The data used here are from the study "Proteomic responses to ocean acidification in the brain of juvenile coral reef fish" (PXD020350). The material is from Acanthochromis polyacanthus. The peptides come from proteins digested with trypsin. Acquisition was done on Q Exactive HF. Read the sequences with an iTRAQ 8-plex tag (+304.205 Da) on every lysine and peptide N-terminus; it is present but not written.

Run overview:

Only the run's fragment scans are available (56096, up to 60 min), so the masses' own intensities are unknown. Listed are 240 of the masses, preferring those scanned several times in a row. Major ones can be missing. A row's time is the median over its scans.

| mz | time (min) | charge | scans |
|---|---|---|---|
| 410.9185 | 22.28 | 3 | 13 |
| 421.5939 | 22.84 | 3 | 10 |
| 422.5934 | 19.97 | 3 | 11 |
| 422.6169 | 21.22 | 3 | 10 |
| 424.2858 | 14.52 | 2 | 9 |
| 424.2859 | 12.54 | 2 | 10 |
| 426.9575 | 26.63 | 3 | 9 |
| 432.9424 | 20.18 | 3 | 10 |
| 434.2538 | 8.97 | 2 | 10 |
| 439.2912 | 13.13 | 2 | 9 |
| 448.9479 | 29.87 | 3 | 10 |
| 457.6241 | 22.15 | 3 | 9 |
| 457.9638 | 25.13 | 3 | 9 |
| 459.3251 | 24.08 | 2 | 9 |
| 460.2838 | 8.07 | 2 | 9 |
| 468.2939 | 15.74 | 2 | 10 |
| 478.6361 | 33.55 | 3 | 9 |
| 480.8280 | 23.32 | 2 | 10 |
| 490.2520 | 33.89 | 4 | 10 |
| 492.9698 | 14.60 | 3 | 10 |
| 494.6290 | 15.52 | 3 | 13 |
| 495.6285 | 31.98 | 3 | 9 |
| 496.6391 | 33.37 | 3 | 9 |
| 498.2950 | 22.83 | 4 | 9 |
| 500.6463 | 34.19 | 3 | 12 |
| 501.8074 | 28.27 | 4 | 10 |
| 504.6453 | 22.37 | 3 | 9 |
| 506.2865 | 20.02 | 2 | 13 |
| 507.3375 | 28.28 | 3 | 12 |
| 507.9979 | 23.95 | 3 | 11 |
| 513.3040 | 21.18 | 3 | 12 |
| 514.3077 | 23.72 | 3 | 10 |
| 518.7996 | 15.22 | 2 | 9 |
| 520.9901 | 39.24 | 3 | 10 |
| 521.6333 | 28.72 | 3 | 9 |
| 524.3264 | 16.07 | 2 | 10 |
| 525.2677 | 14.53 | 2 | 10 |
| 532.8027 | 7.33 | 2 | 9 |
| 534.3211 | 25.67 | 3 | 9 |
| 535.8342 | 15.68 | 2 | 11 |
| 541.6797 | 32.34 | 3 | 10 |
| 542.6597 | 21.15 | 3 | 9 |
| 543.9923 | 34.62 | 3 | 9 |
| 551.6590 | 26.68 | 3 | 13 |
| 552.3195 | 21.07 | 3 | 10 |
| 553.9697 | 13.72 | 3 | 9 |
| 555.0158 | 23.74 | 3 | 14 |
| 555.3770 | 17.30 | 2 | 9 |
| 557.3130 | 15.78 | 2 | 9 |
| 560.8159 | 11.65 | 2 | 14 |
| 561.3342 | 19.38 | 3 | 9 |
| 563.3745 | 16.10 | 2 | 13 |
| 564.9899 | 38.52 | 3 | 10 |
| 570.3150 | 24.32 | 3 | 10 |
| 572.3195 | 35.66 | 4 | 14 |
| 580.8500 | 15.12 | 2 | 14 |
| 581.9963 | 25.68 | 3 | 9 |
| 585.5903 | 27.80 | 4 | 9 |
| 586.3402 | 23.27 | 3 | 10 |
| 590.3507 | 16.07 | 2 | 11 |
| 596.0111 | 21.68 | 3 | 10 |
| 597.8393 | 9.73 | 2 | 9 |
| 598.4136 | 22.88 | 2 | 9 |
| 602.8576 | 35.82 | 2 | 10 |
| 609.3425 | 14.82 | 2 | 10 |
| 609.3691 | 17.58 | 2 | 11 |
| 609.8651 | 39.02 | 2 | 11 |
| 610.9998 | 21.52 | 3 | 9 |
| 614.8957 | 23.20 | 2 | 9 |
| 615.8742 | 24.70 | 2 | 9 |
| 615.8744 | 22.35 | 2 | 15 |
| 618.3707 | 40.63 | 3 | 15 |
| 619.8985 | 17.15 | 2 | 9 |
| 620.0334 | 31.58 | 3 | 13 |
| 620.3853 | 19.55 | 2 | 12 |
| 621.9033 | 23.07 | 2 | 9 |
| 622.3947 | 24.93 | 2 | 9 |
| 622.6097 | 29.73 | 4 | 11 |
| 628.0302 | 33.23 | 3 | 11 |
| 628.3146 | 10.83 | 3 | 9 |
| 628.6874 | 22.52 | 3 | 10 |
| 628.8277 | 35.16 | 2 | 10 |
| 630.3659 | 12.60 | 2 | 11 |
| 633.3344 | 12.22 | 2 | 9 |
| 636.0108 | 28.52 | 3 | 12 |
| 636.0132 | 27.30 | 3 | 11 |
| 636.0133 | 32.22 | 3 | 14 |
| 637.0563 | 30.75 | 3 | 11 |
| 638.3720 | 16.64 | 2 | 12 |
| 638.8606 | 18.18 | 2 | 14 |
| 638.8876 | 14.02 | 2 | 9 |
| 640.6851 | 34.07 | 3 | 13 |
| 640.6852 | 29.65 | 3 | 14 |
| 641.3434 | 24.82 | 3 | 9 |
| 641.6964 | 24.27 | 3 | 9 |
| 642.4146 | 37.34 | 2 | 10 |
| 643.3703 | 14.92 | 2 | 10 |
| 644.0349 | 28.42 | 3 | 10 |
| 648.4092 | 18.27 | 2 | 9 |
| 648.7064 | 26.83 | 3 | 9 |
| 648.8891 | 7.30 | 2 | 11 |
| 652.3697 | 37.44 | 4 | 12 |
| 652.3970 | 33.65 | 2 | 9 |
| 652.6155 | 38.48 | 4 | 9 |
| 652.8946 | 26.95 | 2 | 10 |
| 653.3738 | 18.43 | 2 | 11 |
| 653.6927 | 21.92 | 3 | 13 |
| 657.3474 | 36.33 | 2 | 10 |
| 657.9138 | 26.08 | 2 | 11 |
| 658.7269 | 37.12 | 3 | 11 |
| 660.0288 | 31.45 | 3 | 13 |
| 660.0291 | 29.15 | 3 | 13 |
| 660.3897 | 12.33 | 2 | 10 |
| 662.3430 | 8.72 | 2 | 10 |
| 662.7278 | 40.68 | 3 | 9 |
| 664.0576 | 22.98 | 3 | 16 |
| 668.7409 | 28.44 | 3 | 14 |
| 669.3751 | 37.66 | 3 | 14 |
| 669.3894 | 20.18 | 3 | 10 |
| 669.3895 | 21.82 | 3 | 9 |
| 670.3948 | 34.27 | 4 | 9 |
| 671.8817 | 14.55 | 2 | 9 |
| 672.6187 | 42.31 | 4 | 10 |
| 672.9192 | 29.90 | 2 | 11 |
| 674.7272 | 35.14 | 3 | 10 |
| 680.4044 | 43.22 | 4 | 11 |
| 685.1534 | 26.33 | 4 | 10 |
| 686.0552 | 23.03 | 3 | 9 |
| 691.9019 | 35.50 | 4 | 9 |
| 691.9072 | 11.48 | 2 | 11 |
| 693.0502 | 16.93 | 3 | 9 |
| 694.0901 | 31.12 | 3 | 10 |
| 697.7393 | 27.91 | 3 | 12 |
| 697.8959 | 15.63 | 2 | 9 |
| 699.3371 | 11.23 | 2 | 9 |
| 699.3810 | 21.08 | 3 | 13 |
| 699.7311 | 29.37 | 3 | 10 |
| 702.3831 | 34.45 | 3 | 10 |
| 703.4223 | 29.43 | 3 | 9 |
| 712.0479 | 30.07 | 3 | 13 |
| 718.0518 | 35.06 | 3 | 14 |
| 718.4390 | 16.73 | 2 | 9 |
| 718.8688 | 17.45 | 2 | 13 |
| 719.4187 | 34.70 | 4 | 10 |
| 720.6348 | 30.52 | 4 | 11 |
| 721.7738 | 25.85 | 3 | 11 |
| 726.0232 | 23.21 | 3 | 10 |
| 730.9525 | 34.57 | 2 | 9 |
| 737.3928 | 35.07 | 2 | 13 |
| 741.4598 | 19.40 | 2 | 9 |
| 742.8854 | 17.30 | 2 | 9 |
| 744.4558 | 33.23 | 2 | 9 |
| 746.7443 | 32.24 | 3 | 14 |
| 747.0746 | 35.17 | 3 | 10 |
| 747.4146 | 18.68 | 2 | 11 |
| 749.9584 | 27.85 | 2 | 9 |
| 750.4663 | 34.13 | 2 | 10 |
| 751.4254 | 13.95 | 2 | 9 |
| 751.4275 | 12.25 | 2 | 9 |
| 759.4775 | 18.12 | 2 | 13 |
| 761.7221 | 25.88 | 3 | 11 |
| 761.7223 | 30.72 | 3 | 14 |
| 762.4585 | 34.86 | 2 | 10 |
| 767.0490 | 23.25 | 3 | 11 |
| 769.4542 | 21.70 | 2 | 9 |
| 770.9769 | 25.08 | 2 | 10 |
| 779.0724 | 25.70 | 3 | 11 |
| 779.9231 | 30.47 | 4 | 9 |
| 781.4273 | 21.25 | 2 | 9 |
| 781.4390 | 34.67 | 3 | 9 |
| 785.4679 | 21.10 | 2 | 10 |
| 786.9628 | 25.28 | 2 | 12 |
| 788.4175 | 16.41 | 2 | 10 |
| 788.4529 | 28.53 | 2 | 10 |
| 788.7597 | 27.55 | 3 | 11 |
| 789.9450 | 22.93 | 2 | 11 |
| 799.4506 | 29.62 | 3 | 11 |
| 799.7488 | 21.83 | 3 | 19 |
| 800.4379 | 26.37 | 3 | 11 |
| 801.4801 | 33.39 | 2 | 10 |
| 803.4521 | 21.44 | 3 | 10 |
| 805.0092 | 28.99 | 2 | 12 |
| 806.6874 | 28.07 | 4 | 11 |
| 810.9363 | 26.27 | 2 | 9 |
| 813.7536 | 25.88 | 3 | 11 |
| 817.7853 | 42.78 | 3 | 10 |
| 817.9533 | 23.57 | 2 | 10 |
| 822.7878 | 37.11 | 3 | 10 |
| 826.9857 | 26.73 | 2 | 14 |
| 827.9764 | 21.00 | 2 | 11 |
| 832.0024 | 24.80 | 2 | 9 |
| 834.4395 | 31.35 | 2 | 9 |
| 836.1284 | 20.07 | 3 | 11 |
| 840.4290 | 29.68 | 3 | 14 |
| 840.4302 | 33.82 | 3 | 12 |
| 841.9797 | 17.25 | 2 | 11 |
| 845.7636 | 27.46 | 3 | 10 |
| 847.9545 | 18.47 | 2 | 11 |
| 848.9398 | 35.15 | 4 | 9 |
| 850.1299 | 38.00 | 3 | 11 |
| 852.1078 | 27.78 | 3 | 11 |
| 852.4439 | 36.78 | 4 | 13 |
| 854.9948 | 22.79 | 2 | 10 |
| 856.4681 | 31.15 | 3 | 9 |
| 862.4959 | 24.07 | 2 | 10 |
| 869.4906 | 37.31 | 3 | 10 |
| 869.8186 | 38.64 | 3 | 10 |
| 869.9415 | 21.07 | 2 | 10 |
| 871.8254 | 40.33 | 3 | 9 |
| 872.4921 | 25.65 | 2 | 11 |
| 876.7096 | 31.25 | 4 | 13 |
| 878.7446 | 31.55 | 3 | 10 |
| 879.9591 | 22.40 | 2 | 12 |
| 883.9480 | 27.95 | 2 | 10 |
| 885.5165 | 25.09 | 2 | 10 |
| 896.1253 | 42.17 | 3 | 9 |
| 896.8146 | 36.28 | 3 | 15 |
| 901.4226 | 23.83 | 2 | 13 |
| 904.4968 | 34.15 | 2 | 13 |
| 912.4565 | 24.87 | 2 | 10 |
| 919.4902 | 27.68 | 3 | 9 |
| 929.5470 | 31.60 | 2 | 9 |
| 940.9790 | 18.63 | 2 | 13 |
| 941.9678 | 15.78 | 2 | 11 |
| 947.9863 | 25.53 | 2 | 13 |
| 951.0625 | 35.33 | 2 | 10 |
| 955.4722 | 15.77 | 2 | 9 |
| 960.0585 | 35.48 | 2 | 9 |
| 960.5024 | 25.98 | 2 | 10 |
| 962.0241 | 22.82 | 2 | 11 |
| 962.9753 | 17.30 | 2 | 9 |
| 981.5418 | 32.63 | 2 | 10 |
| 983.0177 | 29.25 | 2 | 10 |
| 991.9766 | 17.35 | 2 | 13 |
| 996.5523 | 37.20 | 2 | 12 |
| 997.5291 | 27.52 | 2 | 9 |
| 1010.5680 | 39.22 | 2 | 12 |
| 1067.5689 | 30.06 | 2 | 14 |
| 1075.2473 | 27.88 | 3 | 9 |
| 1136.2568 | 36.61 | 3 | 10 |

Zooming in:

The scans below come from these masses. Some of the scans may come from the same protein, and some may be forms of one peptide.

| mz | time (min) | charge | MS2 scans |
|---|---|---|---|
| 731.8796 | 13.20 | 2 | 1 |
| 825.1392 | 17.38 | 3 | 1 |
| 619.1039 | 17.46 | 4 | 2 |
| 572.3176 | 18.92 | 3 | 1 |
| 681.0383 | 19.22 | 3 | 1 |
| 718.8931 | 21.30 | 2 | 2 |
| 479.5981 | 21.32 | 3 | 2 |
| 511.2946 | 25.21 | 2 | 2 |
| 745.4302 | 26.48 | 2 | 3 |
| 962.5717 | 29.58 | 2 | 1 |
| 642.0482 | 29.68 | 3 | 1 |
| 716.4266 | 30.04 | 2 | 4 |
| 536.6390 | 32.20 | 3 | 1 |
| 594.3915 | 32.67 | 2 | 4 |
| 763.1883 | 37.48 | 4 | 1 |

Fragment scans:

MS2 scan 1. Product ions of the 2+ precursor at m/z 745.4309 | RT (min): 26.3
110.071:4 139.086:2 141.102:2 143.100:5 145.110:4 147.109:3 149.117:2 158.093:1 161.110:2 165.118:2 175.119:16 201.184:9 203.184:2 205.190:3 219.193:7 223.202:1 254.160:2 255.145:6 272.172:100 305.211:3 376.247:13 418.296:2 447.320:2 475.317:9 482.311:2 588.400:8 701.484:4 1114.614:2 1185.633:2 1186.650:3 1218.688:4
Explained peaks:
mz,ion
175.119,y1
272.172,y2
1114.614,y10
376.247,b1
475.317,b2
588.400,b3
701.484,b4
1218.688,b9
158.093,y1-NH3
254.160,y2-H2O
255.145,y2-NH3
447.320,a2
305.211,tag ion
Call: AVLISESVDPR [near certain]
From: D-3-phosphoglycerate dehydrogenase (A0A3Q1EEK0)

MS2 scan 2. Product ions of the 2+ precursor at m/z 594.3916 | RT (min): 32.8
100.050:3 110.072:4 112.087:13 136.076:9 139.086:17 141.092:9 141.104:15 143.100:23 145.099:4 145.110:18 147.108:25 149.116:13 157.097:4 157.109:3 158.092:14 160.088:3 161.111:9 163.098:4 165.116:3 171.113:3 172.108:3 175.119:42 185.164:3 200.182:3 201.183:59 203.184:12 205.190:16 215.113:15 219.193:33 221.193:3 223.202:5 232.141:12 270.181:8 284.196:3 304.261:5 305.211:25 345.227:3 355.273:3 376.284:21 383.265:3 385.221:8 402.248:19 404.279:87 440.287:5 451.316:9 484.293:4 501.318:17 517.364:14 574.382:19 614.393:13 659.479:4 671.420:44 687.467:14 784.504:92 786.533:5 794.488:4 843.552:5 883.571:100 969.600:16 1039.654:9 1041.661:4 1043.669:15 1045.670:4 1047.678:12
Explained peaks:
mz,ion
175.119,y1
232.141,y2
345.227,y3
402.248,y4
501.318,y5
614.393,y6
671.420,y7
784.504,y8
404.279,b1
517.364,b2
574.382,b3
687.467,b4
786.533,b5
843.552,b6
157.109,y1-H2O
158.092,y1-NH3
215.113,y2-NH3
385.221,y4-NH3
484.293,y5-NH3
376.284,a1
659.479,a4
157.097,internal VG
171.113,internal LG
270.181,internal GIV
284.196,internal LGI
383.265,internal LGIV
112.087,R-NH3 immonium
305.211,tag ion
Call: VLGIVGLGR [near certain]
From: D-3-phosphoglycerate dehydrogenase (A0A3Q1EEK0)

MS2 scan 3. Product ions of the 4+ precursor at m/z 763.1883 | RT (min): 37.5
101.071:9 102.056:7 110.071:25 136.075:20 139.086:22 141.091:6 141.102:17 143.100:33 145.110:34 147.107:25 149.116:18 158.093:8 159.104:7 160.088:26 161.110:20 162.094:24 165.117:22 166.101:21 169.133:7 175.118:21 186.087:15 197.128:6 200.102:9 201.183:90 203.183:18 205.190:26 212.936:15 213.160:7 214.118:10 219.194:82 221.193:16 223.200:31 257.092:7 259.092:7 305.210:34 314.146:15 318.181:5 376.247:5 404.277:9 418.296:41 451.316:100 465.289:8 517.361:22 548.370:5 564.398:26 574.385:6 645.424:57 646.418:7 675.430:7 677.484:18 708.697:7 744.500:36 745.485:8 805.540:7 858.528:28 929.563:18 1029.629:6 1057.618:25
Explained peaks:
mz,ion
451.316,y1
564.398,y2
677.484,y3
805.540,y4
1029.629,y6
418.296,b1
517.361,b2
574.385,b3
645.424,b4
744.500,b5
858.528,b6
929.563,b7
1057.618,b8
314.146,internal NAQ
101.071,Q immonium
102.056,E immonium
110.071,H immonium
305.210,tag ion
Call: LVGAVNAQVLASTFSQESHQLIK selected as M+1 [near certain]
From: D-3-phosphoglycerate dehydrogenase (A0A3Q1EEK0)

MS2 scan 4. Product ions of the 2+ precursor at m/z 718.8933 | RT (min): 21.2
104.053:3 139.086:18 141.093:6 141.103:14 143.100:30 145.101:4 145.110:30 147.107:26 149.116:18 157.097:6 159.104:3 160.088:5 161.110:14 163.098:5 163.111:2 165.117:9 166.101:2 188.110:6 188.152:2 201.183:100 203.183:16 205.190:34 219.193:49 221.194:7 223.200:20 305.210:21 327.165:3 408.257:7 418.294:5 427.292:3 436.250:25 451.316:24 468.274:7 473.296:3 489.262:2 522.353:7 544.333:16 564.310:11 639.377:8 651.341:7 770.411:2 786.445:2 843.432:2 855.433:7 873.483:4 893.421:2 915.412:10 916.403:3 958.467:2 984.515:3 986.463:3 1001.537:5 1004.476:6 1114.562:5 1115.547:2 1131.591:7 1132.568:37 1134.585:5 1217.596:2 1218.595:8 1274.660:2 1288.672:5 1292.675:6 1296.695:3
Explained peaks:
mz,ion
451.316,y1
639.377,y3
786.445,y4
873.483,y5
1001.537,y6
436.250,b1
564.310,b2
651.341,b3
855.433,b5
986.463,b6
984.515,y6-NH3
408.257,a1
104.053,M immonium
305.210,tag ion
Call: MQSFGMK [near certain]
From: D-3-phosphoglycerate dehydrogenase (A0A3Q1EEK0)

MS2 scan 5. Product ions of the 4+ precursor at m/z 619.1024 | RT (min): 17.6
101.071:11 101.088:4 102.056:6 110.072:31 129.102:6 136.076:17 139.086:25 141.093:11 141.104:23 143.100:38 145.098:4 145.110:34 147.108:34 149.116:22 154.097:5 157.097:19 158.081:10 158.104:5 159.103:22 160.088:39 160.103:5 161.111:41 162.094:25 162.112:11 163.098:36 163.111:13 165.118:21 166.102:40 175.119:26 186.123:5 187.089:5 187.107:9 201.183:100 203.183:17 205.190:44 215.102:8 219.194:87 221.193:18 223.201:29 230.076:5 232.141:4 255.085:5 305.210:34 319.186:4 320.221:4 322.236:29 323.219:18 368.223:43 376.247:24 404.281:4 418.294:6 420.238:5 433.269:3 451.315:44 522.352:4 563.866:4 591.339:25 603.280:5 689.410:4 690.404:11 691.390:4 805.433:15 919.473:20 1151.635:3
Explained peaks:
mz,ion
451.315,y1
563.866,y5++
376.247,b1
433.269,b2
591.339,b4
690.404,b5
805.433,b6
919.473,b7
305.210,tag ion
Call: AGTGVDNVDVDAATKK [very likely]
From: D-3-phosphoglycerate dehydrogenase (A0A3Q1EEK0)

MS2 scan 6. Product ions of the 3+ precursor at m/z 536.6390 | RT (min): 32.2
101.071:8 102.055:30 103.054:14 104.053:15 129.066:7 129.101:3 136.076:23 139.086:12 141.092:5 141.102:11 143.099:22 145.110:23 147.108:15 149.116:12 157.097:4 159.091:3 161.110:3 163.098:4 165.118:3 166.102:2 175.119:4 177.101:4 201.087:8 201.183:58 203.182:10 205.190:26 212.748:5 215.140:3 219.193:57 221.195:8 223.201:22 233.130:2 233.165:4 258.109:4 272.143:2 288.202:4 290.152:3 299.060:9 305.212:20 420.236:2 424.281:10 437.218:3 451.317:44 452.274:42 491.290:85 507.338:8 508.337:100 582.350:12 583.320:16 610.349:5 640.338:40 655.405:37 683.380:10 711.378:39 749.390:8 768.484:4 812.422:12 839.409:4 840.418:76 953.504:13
Explained peaks:
mz,ion
451.317,y1
508.337,y2
655.405,y3
768.484,y4
452.274,b1
583.320,b2
640.338,b3
711.378,b4
840.418,b5
953.504,b6
424.281,a1
683.380,a4
812.422,a5
101.071,internal GA-CO
129.066,internal GA
201.087,internal AE
258.109,internal GAE
102.055,E immonium
104.053,M immonium
305.212,tag ion
Call: FMGAELFGK [near certain]
From: D-3-phosphoglycerate dehydrogenase (A0A3Q1EEK0)

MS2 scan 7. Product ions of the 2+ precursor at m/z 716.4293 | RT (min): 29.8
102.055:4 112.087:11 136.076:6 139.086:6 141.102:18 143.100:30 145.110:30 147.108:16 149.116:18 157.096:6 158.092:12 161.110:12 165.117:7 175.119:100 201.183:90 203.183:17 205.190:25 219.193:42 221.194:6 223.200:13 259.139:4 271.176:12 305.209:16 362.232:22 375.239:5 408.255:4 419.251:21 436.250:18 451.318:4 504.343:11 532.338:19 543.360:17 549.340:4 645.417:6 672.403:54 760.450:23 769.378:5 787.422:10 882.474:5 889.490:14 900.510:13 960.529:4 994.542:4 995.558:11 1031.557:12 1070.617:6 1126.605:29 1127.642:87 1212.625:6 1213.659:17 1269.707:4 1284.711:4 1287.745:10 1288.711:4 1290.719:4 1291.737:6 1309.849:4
Explained peaks:
mz,ion
175.119,y1
543.360,y5
672.403,y6
787.422,y7
900.510,y8
1070.617,y10
362.232,b1
419.251,b2
532.338,b3
645.417,b4
760.450,b5
889.490,b6
960.529,b7
1031.557,b8
158.092,y1-NH3
271.176,y2-NH3
504.343,a3
102.055,E immonium
112.087,R-NH3 immonium
305.209,tag ion
Call: GGIIDEAALLR [near certain]
From: D-3-phosphoglycerate dehydrogenase (A0A3Q1EEK0)

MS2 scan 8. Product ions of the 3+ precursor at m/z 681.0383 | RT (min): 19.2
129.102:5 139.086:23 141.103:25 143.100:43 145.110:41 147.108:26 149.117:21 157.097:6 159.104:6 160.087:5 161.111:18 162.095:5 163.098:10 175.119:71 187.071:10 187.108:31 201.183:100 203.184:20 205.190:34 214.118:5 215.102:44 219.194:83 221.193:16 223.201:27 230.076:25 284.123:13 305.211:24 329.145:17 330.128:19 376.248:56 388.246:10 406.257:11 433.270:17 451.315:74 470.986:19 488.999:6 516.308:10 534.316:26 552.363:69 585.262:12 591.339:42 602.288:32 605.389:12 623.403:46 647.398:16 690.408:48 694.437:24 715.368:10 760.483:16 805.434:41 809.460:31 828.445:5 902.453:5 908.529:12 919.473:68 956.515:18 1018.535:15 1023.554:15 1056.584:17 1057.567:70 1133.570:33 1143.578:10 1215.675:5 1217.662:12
Against scan 5, this peptide measures about 432.29 Da lighter. Recurring here: scan 5's b1, b2, b4, b5, b6, b7 and y1.
Explained peaks:
mz,ion
451.315,y1
552.363,y2
623.403,y3
694.437,y4
809.460,y5
908.529,y6
1023.554,y7
376.248,b1
433.270,b2
534.316,b3
591.339,b4
690.408,b5
805.434,b6
919.473,b7
1018.535,b8
1133.570,b9
605.389,y3-H2O
516.308,b3-H2O
902.453,b7-NH3
329.145,internal VDN
330.128,internal DVD
305.211,tag ion
Call: AGTGVDNVDVDAATK [near certain]
From: D-3-phosphoglycerate dehydrogenase (A0A3Q1EEK0)
Apparently also in the isolation window: TQLLPSQDR, charge 2, m/z 681.39; its peaks: y1 175.119, y5 602.288, b3 647.398, y6 715.368, b4 760.483, y8 956.515

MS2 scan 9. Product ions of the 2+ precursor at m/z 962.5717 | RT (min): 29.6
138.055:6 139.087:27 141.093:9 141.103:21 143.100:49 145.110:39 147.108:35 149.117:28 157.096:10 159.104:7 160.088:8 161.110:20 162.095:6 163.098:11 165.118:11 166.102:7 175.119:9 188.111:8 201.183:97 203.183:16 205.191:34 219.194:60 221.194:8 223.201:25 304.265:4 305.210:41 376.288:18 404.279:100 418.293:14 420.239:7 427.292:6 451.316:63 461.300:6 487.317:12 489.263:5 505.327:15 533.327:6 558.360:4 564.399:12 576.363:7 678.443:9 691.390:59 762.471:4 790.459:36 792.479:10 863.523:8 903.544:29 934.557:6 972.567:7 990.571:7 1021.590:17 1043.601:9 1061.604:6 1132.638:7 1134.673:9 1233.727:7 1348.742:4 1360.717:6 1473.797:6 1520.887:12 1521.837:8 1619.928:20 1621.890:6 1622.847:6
Explained peaks:
mz,ion
451.316,y1
564.399,y2
678.443,y3
792.479,y4
863.523,y5
934.557,y6
1021.590,y7
1134.673,y8
1233.727,y9
404.279,b1
505.327,b2
576.363,b3
691.390,b4
790.459,b5
903.544,b6
990.571,b7
1061.604,b8
1132.638,b9
1360.717,b11
1473.797,b12
487.317,b2-H2O
558.360,b3-H2O
972.567,b7-H2O
1043.601,b8-H2O
376.288,a1
305.210,tag ion
Call: VTADVISAANNLK [near certain]
From: D-3-phosphoglycerate dehydrogenase (A0A3Q1EEK0)

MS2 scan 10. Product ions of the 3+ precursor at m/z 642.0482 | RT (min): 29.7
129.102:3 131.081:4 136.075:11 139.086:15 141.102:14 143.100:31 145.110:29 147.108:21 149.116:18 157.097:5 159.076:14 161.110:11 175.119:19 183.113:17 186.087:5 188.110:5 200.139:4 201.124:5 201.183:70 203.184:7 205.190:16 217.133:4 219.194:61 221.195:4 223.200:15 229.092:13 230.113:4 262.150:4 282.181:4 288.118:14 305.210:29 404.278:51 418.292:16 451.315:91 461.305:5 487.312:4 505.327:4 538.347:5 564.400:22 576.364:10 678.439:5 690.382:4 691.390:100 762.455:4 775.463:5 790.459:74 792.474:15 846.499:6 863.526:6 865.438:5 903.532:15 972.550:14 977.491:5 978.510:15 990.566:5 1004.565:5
Same neutral mass as scan 9, in a different charge state and at about the same time. The peaks in common include scan 9's b5, b6, b7, y1, y2, y3, y4 and y5.
Explained peaks:
mz,ion
451.315,y1
564.400,y2
678.439,y3
792.474,y4
863.526,y5
404.278,b1
505.327,b2
576.364,b3
691.390,b4
790.459,b5
903.532,b6
990.566,b7
775.463,y4-NH3
846.499,y5-NH3
1004.565,y7-NH3
487.312,b2-H2O
972.550,b7-H2O
131.081,internal SA-CO
159.076,internal SA
183.113,internal IS-H2O
186.087,internal AN
201.124,internal IS
229.092,internal NN
230.113,internal SAA
288.118,internal TAD
305.210,tag ion
Call: VTADVISAANNLK [near certain]
From: D-3-phosphoglycerate dehydrogenase (A0A3Q1EEK0)

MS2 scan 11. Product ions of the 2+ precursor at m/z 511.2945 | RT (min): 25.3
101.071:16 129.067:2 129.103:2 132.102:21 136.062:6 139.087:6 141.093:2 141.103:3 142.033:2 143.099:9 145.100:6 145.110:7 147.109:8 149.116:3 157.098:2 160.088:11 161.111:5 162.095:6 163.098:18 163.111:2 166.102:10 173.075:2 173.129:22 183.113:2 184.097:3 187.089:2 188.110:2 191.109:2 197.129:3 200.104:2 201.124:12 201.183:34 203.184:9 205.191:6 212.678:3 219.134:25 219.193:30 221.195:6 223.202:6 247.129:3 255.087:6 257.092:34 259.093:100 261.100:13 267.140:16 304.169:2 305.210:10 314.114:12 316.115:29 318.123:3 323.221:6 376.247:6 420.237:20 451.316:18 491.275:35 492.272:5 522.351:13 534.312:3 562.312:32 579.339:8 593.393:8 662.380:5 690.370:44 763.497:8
Explained peaks:
mz,ion
132.102,y1
219.134,y2
420.237,b1
491.275,b2
562.312,b3
690.370,b4
201.124,y2-H2O
534.312,a3
101.071,Q immonium
305.210,tag ion
Call: DAAQLSI [near certain]
From: D-3-phosphoglycerate dehydrogenase (A0A3Q1EEK0)

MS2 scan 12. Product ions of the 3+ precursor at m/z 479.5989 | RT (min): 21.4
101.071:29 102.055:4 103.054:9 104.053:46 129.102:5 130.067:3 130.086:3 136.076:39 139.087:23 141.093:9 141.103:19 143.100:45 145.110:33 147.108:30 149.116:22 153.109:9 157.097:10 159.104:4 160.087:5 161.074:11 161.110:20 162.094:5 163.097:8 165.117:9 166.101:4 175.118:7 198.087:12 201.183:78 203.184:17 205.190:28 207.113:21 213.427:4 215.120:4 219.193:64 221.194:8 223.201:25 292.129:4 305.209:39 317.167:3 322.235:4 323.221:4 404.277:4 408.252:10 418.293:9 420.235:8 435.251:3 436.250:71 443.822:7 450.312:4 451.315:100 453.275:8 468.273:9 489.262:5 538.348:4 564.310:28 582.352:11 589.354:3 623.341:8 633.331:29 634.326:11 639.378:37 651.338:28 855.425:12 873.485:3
The same neutral mass as scan 4, at another charge and at about the same time. Shared peaks include that scan's b1, b2, b3, b5, y1, y3 and y5.
Explained peaks:
mz,ion
451.315,y1
582.352,y2
639.378,y3
873.485,y5
436.250,b1
564.310,b2
651.338,b3
855.425,b5
633.331,b3-H2O
408.252,a1
623.341,a3
292.129,internal SFG
101.071,Q immonium
104.053,M immonium
305.209,tag ion
Call: MQSFGMK [near certain]
From: D-3-phosphoglycerate dehydrogenase (A0A3Q1EEK0)

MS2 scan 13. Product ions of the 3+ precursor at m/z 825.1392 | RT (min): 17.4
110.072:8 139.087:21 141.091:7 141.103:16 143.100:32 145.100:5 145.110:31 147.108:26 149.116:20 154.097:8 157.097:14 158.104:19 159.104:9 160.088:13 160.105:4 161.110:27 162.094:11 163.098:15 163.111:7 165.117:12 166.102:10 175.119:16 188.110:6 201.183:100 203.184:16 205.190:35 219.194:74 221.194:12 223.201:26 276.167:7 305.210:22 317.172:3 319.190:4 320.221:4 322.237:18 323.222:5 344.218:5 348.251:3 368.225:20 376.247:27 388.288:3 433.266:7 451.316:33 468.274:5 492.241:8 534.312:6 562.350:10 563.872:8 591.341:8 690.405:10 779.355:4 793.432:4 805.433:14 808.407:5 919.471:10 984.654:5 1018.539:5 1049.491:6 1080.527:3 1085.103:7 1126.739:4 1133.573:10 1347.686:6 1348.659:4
Same neutral mass as scan 5, at another charge and at about the same time. The peaks in common include that scan's b1, b2, b4, b5, b6, b7, y1 and y5++.
Explained peaks:
mz,ion
451.316,y1
984.654,y3
1126.739,y5
563.872,y5++
376.247,b1
433.266,b2
534.312,b3
591.341,b4
690.405,b5
805.433,b6
919.471,b7
1018.539,b8
1133.573,b9
1347.686,b11
348.251,a1
305.210,tag ion
Call: AGTGVDNVDVDAATKK [near certain]
From: D-3-phosphoglycerate dehydrogenase (A0A3Q1EEK0)

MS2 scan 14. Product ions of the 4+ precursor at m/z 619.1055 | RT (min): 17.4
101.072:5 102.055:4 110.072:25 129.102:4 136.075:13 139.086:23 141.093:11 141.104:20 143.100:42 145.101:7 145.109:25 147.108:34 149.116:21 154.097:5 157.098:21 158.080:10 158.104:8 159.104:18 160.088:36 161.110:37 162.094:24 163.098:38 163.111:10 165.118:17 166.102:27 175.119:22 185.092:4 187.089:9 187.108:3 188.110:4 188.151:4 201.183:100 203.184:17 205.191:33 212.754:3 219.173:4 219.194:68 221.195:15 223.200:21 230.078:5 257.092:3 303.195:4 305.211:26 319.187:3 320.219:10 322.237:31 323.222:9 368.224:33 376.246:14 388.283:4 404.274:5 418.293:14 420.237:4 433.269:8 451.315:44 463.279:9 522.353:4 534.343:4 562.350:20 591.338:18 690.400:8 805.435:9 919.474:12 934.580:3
Same neutral mass as scan 13, at another charge and at about the same time. Shared peaks include that scan's b1, b2, b4, b5, b6, b7 and y1.
Explained peaks:
mz,ion
451.315,y1
376.246,b1
433.269,b2
591.338,b4
690.400,b5
805.435,b6
919.474,b7
305.211,tag ion
Call: AGTGVDNVDVDAATKK [very likely]
From: D-3-phosphoglycerate dehydrogenase (A0A3Q1EEK0)

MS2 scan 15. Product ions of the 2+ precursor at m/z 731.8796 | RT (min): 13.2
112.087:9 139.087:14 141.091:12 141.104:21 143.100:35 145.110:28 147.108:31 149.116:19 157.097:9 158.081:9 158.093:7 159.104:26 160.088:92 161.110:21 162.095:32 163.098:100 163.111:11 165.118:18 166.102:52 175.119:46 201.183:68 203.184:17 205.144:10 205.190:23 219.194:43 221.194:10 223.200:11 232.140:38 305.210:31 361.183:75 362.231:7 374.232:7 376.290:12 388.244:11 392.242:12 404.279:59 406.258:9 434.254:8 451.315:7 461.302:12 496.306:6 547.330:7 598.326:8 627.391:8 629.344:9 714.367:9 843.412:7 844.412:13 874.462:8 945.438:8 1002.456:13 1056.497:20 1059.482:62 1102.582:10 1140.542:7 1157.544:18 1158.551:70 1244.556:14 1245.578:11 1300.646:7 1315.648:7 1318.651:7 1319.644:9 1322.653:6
Explained peaks: none
Call: unidentified

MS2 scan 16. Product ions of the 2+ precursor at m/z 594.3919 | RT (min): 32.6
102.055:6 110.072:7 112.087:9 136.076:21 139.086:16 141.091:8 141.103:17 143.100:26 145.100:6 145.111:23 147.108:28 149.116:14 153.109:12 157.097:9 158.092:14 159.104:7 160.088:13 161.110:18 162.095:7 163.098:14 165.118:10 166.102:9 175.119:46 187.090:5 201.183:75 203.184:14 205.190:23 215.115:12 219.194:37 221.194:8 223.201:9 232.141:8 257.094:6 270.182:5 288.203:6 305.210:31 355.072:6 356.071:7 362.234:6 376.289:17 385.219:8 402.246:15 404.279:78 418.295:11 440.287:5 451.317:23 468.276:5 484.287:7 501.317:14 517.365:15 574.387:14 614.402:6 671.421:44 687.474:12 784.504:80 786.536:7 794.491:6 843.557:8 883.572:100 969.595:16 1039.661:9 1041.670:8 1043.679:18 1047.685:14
Same precursor as scan 2 and at about the same time. The peaks in common include scan 2's b6, y1, y2, y4, y5, y6, y7 and y8.
Explained peaks:
mz,ion
175.119,y1
232.141,y2
402.246,y4
501.317,y5
614.402,y6
671.421,y7
784.504,y8
404.279,b1
517.365,b2
574.387,b3
687.474,b4
786.536,b5
843.557,b6
158.092,y1-NH3
215.115,y2-NH3
385.219,y4-NH3
484.287,y5-NH3
376.289,a1
270.182,internal GIV
112.087,R-NH3 immonium
305.210,tag ion
Call: VLGIVGLGR [near certain]
From: D-3-phosphoglycerate dehydrogenase (A0A3Q1EEK0)

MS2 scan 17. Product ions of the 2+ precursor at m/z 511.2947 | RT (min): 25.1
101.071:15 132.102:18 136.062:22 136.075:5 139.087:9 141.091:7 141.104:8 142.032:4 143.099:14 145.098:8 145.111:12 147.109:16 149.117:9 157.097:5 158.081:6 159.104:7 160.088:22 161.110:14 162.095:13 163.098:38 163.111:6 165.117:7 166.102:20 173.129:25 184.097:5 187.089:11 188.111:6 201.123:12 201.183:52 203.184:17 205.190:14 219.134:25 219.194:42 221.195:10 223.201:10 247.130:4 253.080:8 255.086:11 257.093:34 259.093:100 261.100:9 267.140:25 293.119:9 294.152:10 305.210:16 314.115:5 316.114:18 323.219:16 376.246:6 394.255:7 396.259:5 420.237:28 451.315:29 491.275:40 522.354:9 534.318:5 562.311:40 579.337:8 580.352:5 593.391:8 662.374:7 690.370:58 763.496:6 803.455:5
Same precursor as scan 11 and at about the same time. The peaks in common include scan 11's b1, b2, b3, b4, y1 and y2.
Explained peaks:
mz,ion
132.102,y1
219.134,y2
420.237,b1
491.275,b2
562.311,b3
690.370,b4
803.455,b5
201.123,y2-H2O
534.318,a3
662.374,a4
101.071,Q immonium
305.210,tag ion
Call: DAAQLSI [near certain]
From: D-3-phosphoglycerate dehydrogenase (A0A3Q1EEK0)

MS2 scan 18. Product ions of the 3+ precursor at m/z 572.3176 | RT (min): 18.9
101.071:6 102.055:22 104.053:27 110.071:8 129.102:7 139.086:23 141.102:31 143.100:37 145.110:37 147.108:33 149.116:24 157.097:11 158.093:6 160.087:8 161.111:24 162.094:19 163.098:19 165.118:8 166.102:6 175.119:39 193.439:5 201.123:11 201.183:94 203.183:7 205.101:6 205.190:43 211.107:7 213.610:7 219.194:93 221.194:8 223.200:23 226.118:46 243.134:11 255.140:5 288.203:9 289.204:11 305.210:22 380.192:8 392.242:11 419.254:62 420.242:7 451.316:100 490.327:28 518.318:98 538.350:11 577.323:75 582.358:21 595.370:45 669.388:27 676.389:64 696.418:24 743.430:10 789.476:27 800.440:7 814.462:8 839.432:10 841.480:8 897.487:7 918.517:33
Explained peaks:
mz,ion
451.316,y1
582.358,y2
669.388,y3
800.440,y4
419.254,b1
518.318,b2
743.430,b4
814.462,b5
490.327,a2
101.071,Q immonium
104.053,M immonium
305.210,tag ion
Call: NVPQATMSMK [near certain]
From: D-3-phosphoglycerate dehydrogenase (A0A3Q1EEK0)

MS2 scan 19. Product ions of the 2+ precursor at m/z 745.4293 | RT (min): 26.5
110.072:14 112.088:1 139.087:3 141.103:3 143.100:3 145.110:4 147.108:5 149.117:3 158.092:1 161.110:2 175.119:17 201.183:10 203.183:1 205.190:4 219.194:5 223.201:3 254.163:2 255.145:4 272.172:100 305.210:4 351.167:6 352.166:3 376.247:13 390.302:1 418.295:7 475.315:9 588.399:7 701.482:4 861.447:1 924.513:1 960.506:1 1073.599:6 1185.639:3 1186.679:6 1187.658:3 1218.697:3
The same precursor as scan 1 and at about the same time. Recurring here: scan 1's b1, b2, b3, b4, b9, y1 and y2.
Explained peaks:
mz,ion
175.119,y1
272.172,y2
376.247,b1
475.315,b2
588.399,b3
701.482,b4
1218.697,b9
158.092,y1-NH3
255.145,y2-NH3
112.088,R-NH3 immonium
305.210,tag ion
Call: AVLISESVDPR [near certain]
From: D-3-phosphoglycerate dehydrogenase (A0A3Q1EEK0)

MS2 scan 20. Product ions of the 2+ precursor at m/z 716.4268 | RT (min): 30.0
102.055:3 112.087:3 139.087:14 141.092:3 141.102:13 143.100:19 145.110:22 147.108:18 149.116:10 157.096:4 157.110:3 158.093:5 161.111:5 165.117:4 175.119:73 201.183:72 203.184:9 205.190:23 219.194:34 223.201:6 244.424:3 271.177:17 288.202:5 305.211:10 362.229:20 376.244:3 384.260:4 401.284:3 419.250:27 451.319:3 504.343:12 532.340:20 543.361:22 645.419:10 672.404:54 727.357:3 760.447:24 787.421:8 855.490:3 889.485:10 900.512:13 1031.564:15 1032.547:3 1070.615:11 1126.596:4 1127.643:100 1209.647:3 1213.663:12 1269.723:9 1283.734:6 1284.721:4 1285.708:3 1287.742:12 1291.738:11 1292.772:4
The same precursor as scan 7 and at about the same time. Recurring here: that scan's b6, b8, y1, y5, y6, y7, y8 and y10.
Explained peaks:
mz,ion
175.119,y1
288.202,y2
401.284,y3
543.361,y5
672.404,y6
787.421,y7
900.512,y8
1070.615,y10
362.229,b1
419.250,b2
532.340,b3
645.419,b4
760.447,b5
889.485,b6
1031.564,b8
158.093,y1-NH3
271.177,y2-NH3
384.260,y3-NH3
504.343,a3
102.055,E immonium
112.087,R-NH3 immonium
305.211,tag ion
Call: GGIIDEAALLR [near certain]
From: D-3-phosphoglycerate dehydrogenase (A0A3Q1EEK0)

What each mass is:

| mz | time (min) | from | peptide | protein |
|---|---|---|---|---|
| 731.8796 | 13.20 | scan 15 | no label | - |
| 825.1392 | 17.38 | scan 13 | AGTGVDNVDVDAATKK | D-3-phosphoglycerate dehydrogenase (A0A3Q1EEK0) |
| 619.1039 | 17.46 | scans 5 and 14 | AGTGVDNVDVDAATKK | D-3-phosphoglycerate dehydrogenase (A0A3Q1EEK0) |
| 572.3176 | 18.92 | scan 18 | NVPQATMSMK | D-3-phosphoglycerate dehydrogenase (A0A3Q1EEK0) |
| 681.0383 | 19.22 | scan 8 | AGTGVDNVDVDAATK | D-3-phosphoglycerate dehydrogenase (A0A3Q1EEK0) |
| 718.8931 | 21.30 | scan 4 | MQSFGMK | D-3-phosphoglycerate dehydrogenase (A0A3Q1EEK0) |
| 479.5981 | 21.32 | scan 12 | MQSFGMK | D-3-phosphoglycerate dehydrogenase (A0A3Q1EEK0) |
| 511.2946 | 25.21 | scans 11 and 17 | DAAQLSI | D-3-phosphoglycerate dehydrogenase (A0A3Q1EEK0) |
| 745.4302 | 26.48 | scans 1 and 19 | AVLISESVDPR | D-3-phosphoglycerate dehydrogenase (A0A3Q1EEK0) |
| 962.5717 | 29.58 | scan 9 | VTADVISAANNLK | D-3-phosphoglycerate dehydrogenase (A0A3Q1EEK0) |
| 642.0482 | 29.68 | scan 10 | VTADVISAANNLK | D-3-phosphoglycerate dehydrogenase (A0A3Q1EEK0) |
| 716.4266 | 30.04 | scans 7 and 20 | GGIIDEAALLR | D-3-phosphoglycerate dehydrogenase (A0A3Q1EEK0) |
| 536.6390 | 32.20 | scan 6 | FMGAELFGK | D-3-phosphoglycerate dehydrogenase (A0A3Q1EEK0) |
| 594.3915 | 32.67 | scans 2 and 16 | VLGIVGLGR | D-3-phosphoglycerate dehydrogenase (A0A3Q1EEK0) |
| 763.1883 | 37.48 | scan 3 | LVGAVNAQVLASTFSQESHQLIK selected as M+1 | D-3-phosphoglycerate dehydrogenase (A0A3Q1EEK0) |

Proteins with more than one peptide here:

- Scans 1, 2, 3, 4, 5, 6, 7, 8, 9, 10, 11, 12, 13, 14, 16, 17, 18, 19 and 20: 11 peptides of D-3-phosphoglycerate dehydrogenase (A0A3Q1EEK0). These scans cover residues 8-18, 59-71, 76-91, 120-129, 138-155, 164-170, 237-247, 312-334 and 523-529 of its 529 residues.